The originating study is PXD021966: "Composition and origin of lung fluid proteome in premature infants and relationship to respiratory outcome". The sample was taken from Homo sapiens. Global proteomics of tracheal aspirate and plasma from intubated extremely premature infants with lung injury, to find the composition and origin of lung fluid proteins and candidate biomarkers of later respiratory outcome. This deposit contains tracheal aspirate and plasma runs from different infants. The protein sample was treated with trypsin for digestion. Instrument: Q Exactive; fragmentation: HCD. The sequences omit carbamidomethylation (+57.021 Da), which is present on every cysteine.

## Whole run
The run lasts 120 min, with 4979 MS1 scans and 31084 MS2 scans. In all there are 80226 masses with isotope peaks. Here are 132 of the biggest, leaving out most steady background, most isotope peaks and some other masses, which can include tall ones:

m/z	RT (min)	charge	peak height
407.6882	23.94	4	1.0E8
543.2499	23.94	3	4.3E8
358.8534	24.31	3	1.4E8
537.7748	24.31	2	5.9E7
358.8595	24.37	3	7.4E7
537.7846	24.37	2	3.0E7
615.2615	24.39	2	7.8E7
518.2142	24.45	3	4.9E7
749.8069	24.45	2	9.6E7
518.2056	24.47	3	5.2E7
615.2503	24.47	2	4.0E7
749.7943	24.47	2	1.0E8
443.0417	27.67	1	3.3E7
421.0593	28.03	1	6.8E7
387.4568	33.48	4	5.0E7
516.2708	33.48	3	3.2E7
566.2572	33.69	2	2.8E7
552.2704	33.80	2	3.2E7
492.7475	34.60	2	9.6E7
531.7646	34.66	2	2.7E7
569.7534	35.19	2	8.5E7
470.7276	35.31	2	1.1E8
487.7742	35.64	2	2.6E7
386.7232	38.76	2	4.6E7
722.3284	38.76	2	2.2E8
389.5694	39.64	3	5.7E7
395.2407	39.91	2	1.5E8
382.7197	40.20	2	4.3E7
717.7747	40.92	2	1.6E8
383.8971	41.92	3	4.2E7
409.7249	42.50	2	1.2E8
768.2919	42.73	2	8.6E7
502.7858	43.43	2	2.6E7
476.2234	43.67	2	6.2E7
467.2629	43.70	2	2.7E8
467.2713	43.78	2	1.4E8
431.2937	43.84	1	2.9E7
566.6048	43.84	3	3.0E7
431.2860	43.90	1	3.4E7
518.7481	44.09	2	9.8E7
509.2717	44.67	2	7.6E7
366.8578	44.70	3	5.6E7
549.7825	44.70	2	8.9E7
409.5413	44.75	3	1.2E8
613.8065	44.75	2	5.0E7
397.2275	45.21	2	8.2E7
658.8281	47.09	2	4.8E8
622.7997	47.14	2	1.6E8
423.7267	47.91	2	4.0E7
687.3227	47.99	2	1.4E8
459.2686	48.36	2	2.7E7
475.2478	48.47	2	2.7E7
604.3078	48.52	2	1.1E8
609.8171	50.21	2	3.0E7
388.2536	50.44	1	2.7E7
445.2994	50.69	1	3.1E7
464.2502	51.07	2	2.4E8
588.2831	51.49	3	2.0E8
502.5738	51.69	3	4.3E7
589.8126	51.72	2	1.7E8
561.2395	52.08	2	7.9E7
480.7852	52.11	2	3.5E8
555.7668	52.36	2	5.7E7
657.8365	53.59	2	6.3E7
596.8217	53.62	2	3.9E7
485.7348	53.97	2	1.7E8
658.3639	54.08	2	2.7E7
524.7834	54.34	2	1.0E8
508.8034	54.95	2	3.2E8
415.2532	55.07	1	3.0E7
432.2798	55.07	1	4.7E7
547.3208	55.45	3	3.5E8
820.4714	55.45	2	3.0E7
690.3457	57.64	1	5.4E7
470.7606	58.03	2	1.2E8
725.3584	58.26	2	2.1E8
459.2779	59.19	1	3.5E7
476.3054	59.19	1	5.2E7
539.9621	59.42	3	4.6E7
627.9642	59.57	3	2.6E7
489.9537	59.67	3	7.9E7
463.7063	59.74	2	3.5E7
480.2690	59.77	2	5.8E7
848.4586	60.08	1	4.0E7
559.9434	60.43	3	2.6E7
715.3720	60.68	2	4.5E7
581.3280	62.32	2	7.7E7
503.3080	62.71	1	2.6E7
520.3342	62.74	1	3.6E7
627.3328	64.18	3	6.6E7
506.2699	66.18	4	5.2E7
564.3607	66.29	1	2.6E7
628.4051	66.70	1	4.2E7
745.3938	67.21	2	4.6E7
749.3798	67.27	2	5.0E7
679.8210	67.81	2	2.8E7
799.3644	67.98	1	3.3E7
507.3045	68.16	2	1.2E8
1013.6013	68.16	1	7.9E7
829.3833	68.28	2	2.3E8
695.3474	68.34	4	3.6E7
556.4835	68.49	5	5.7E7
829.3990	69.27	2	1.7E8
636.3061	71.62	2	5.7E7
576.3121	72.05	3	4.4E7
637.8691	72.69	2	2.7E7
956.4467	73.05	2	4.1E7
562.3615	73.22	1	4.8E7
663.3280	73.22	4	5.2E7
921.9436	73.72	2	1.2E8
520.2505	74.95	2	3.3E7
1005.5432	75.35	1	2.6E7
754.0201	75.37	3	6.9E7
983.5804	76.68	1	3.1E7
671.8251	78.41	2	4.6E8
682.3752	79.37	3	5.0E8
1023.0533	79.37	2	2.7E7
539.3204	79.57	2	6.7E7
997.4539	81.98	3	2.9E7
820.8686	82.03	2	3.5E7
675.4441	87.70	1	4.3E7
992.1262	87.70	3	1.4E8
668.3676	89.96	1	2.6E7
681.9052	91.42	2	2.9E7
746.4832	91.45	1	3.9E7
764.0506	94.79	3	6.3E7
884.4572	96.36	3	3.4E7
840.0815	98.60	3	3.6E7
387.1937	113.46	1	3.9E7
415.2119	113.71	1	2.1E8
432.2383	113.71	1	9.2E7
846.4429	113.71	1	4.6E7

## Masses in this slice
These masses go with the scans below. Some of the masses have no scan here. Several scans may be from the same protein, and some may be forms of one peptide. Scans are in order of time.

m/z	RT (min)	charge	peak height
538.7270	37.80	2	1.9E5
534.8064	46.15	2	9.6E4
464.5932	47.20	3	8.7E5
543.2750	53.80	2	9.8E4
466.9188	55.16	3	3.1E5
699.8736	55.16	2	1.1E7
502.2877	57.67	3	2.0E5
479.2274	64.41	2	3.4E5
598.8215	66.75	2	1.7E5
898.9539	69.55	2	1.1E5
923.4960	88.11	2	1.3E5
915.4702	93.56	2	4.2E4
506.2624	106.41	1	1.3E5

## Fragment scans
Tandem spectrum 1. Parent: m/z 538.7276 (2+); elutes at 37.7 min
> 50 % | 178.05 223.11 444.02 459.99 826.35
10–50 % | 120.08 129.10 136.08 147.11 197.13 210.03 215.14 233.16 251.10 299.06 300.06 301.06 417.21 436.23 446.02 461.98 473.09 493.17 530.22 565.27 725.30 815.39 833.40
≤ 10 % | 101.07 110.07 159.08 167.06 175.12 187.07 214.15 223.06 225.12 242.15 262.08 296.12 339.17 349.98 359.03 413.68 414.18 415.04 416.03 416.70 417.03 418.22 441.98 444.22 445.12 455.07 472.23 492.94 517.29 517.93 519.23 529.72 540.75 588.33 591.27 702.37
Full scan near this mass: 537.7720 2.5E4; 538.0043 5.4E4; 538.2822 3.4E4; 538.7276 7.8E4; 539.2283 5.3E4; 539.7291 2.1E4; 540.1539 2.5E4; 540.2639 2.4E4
Sequences that fit:
- SYTCEGGFR (0.99)
Matched peaks: 120.08 Imm-F, 136.08 Imm-Y, 175.12 y(1), 223.11 a(2), 251.10 b(2), 413.68 y(7)++, 436.23 y(4), 529.72 parent-H2O++, 565.27 y(5), 725.30 y(6), 826.35 y(7)

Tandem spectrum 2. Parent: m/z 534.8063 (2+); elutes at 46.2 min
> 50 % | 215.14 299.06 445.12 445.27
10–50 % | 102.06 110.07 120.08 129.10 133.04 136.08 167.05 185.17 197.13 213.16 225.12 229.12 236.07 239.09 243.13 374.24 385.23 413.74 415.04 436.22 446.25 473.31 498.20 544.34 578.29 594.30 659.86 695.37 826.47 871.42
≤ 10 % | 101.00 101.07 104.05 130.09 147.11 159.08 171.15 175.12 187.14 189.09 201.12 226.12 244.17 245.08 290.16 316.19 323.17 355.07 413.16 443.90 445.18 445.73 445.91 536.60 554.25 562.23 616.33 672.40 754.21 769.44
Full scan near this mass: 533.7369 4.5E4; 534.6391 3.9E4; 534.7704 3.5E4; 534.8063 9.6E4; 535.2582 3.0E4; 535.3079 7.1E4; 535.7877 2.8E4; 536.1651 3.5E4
Sequences that fit:
- ELGPQAVGAVK (0.99)
Matched peaks: 101.07 Imm-Q, 102.06 a(1), 129.10 y(1)-H2O, 130.09 y(1)-NH3, 147.11 y(1), 215.14 a(2), 225.12 b(2)-H2O, 243.13 b(2), 374.24 y(4), 385.23 y(8)++, 413.74 y(9)++, 473.31 y(5), 544.34 y(6), 578.29 b(6)-H2O, 672.40 y(7), 695.37 b(7), 826.47 y(9)

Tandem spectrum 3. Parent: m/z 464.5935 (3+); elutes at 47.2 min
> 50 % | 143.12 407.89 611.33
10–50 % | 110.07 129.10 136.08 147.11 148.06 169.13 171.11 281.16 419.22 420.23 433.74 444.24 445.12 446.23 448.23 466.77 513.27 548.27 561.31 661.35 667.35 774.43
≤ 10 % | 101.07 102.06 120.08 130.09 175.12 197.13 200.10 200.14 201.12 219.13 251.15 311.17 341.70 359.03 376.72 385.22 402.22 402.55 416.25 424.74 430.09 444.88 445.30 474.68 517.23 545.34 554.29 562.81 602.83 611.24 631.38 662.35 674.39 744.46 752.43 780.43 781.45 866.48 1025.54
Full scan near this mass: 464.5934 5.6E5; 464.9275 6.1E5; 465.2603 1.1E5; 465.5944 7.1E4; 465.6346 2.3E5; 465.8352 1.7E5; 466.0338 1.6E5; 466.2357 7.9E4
Sequences that fit:
- GIPVNHLIEGSQK (0.99)
Matched peaks: 101.07 Imm-Q, 102.06 Imm-E, 110.07 Imm-H, 129.10 y(1)-H2O, 130.09 y(1)-NH3, 143.12 a(2), 147.11 y(1), 169.13 int. PV-CO, 171.11 b(2), 197.13 int. PV, 251.15 int. HL, 311.17 int. PVN, 407.89 y(11)+++, 419.22 y(4), 448.23 int. PVNH, 513.27 y(9)++, 548.27 y(5), 554.29 y(10)-NH3++, 561.31 int. PVNHL, 562.81 y(10)++, 602.83 y(11)-NH3++, 611.33 y(11)++, 661.35 y(6), 674.39 int. PVNHLI, 774.43 y(7), 1025.54 y(9)

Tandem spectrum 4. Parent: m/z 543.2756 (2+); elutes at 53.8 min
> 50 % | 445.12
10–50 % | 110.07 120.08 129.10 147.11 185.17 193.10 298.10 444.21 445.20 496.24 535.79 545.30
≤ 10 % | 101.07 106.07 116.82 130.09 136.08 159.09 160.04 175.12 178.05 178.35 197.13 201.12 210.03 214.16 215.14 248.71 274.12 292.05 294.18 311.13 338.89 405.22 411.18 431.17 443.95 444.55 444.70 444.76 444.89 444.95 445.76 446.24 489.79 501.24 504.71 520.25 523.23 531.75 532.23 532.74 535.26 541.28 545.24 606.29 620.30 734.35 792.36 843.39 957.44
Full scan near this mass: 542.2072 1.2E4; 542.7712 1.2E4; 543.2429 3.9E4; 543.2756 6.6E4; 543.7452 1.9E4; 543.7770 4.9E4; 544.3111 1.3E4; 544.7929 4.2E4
Sequences that fit:
- KNDFTWFK (0.75)
Matched peaks: 120.08 Imm-F, 129.10 y(1)-H2O, 130.09 y(1)-NH3, 147.11 y(1), 159.09 Imm-W, 294.18 y(2), 606.29 b(5), 792.36 b(6), 843.39 y(6), 957.44 y(7)

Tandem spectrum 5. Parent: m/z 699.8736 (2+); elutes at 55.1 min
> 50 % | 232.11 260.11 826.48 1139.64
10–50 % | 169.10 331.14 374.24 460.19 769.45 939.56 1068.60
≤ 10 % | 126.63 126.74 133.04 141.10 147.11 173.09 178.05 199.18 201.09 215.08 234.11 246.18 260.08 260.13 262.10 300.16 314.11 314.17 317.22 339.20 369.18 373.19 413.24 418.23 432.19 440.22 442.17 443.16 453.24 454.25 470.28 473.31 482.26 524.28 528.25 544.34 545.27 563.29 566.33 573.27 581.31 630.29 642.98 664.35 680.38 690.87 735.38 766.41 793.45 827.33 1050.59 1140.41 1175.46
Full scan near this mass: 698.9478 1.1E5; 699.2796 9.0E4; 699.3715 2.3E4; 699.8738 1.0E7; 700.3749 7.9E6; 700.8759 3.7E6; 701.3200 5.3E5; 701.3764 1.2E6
Against scan 2, the neutral mass is about 330.13 Da heavier. Recurring here: scan 2's y(1), y(4), y(5), y(6) and y(9). Shifted by that mass: scan 2's b(2) to 573.27 (b(5) here).
Sequences that fit:
- CVAELGPQAVGAVK (0.99)
Matched peaks: 133.04 a(1), 147.11 y(1), 173.09 int. AE-CO, 201.09 int. AE, 232.11 a(2), 246.18 y(2), 260.11 b(2), 300.16 int. VAE, 314.17 int. AEL, 317.22 y(3), 331.14 b(3), 374.24 y(4), 413.24 int. VAEL, 432.19 a(4), 442.17 b(4)-H2O, 453.24 int. PQAVG, 460.19 b(4), 470.28 y(10)++, 473.31 y(5), 524.28 int. PQAVGA, 544.34 y(6), 545.27 a(5), 573.27 b(5), 630.29 b(6), 690.87 parent-H2O++, 769.45 y(8), 826.48 y(9), 939.56 y(10), 1050.59 y(11)-H2O, 1068.60 y(11), 1139.64 y(12)

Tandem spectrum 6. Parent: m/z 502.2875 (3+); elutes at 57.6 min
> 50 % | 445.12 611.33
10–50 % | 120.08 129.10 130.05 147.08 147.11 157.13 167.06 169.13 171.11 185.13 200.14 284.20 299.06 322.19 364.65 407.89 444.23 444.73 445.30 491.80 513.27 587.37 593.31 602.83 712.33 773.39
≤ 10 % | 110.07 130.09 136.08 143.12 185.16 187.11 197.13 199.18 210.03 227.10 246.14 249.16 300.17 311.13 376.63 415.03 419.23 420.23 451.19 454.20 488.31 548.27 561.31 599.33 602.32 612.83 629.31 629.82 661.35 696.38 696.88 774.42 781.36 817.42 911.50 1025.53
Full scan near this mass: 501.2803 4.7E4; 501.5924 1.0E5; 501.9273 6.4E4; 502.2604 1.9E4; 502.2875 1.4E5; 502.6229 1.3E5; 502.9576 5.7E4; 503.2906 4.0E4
Against scan 3, this peptide measures about 113.08 Da heavier. The peaks in common include scan 3's y(1), y(4), y(5), y(6), y(9), y(9)++, y(11)++ and y(11)+++. Shifted by that mass: that scan's b(2) to 284.20 (b(3) here).
Sequences that fit:
- LGIPVNHLIEGSQK (0.99)
Matched peaks: 110.07 Imm-H, 129.10 y(1)-H2O, 130.09 y(1)-NH3, 143.12 a(2), 147.11 y(1), 171.11 b(2), 284.20 b(3), 407.89 y(11)+++, 419.23 y(4), 513.27 y(9)++, 548.27 y(5), 602.32 y(11)-H2O++, 602.83 y(11)-NH3++, 611.33 y(11)++, 661.35 y(6), 696.38 y(13)++, 696.88 y(13)++ isotope, 911.50 y(8), 1025.53 y(9)

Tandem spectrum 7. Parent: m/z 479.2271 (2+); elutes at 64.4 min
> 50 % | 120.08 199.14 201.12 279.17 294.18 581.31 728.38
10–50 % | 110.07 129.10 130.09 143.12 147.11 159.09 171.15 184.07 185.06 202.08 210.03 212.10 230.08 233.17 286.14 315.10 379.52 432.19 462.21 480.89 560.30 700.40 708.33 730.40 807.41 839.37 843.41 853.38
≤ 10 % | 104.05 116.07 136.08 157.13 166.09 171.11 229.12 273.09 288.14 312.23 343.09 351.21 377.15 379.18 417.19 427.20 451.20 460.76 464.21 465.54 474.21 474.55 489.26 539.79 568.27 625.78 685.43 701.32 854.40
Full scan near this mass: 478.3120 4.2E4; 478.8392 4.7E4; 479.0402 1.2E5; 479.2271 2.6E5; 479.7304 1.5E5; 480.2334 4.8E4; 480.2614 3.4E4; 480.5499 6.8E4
Sequences that fit:
- NDFTWFK (0.98)
Matched peaks: 120.08 Imm-F, 129.10 y(1)-H2O, 130.09 y(1)-NH3, 147.11 y(1), 159.09 Imm-W, 202.08 a(2), 230.08 b(2), 294.18 y(2), 377.15 b(3), 581.31 y(4), 728.38 y(5), 843.41 y(6)

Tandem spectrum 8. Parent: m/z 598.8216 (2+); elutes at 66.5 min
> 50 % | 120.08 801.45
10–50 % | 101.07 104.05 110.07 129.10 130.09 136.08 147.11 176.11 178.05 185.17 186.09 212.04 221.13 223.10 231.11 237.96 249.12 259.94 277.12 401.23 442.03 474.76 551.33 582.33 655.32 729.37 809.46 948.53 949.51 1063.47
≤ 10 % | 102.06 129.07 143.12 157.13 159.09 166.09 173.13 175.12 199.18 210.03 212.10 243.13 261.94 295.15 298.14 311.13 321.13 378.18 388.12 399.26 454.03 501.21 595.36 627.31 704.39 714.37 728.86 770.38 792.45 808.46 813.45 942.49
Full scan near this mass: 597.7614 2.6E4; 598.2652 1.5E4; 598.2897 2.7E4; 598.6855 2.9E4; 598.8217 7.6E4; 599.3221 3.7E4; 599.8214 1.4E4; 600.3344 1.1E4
Sequences that fit:
- FTFPNIASATK (0.75)
Matched peaks: 120.08 Imm-F, 129.10 y(1)-H2O, 130.09 y(1)-NH3, 147.11 y(1), 212.10 int. PN, 221.13 a(2), 231.11 b(2)-H2O, 249.12 b(2), 378.18 b(3)-H2O, 401.23 y(8)++, 474.76 y(9)++, 704.39 y(7), 801.45 y(8), 948.53 y(9)

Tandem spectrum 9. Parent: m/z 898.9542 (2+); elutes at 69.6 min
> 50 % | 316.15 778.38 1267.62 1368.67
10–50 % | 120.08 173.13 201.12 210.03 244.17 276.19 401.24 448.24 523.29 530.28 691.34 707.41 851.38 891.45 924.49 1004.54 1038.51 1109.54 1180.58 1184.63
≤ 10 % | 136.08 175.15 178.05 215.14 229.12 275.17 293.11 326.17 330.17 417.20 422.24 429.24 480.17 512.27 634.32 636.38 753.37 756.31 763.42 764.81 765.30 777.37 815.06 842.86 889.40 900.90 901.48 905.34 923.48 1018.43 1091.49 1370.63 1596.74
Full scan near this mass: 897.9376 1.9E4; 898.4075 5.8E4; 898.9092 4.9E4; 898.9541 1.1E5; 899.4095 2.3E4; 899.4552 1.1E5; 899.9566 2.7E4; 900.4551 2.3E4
Sequences that fit:
- SIDITSAADSEAITFQK (0.99)
Matched peaks: 120.08 Imm-F, 173.13 a(2), 201.12 b(2), 215.14 int. IT, 229.12 int. ID, 275.17 y(2), 316.15 b(3), 330.17 int. DIT, 401.24 a(4), 417.20 int. DITS, 422.24 y(3), 429.24 b(4), 512.27 b(5)-H2O, 523.29 y(4), 530.28 b(5), 634.32 y(12)++, 636.38 y(5), 707.41 y(6), 923.48 y(8), 1038.51 y(9), 1109.54 y(10), 1180.58 y(11), 1267.62 y(12), 1368.67 y(13)

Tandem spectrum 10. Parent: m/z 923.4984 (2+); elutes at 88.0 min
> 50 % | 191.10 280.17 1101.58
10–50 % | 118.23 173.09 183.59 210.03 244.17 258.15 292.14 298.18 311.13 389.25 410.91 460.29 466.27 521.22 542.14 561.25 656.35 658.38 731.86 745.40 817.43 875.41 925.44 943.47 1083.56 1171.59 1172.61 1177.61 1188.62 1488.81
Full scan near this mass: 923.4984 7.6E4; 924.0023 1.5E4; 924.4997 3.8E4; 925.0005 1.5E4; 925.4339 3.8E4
Sequences that fit:
- SSTSPTTNVLLSPLSVATA (0.90)
Matched peaks: 173.09 y(2)-H2O, 191.10 y(2), 280.17 int. LSP-H2O, 298.18 int. LSP, 561.25 b(6), 658.38 y(7), 745.40 y(8), 875.41 b(9), 1083.56 b(11)-H2O, 1101.58 b(11), 1171.59 b(12)-NH3, 1188.62 b(12)

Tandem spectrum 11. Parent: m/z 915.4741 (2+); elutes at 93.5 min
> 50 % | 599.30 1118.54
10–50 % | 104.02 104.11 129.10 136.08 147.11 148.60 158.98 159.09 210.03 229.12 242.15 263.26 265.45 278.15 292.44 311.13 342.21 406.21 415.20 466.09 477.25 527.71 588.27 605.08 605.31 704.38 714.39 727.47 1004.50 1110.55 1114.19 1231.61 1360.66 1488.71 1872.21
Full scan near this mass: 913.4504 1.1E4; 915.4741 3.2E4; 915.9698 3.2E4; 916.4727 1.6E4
Sequences that fit:
- LDLQEINNWVQAQMK (0.99)
Matched peaks: 129.10 y(1)-H2O, 147.11 y(1), 159.09 Imm-W, 229.12 b(2), 242.15 int. LQ, 278.15 y(2), 342.21 b(3), 406.21 y(3), 477.25 y(4), 588.27 y(5)-NH3, 599.30 b(5), 605.31 y(5), 704.38 y(6), 1004.50 y(8), 1118.54 y(9), 1231.61 y(10), 1360.66 y(11), 1488.71 y(12)

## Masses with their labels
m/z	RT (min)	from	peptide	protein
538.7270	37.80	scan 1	SYTCEGGFR	CFH
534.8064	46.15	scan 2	ELGPQAVGAVK	SCGB3A1
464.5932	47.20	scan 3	GIPVNHLIEGSQK	SCGB3A1
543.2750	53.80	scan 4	KNDFTWFK (uncertain)	CFH, if the peptide is right
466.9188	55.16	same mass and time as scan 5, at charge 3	CVAELGPQAVGAVK	SCGB3A1
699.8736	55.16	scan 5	CVAELGPQAVGAVK	SCGB3A1
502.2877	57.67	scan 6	LGIPVNHLIEGSQK	SCGB3A1
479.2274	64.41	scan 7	NDFTWFK	CFH
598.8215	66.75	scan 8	FTFPNIASATK (uncertain)	HMOX1, if the peptide is right
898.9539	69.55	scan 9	SIDITSAADSEAITFQK	CAPN2
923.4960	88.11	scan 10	SSTSPTTNVLLSPLSVATA	SERPINF1
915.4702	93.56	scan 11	LDLQEINNWVQAQMK	SERPINF1
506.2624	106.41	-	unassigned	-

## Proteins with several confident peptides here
- Scans 1 and 7: 2 peptides of Complement factor H (CFH, P08603). These scans cover residues 521-527 and 898-906 of its 1231 residues. Scan 4 may belong here too.
- Scans 2, 3, 5 and 6: 4 peptides of Secretoglobin family 3A member 1 (SCGB3A1, Q96QR1). These scans cover residues 64-91 of its 104 residues.
- Scans 10 and 11: 2 peptides of Pigment epithelium-derived factor (SERPINF1, P36955). These scans cover residues 70-88 and 175-189 of its 418 residues.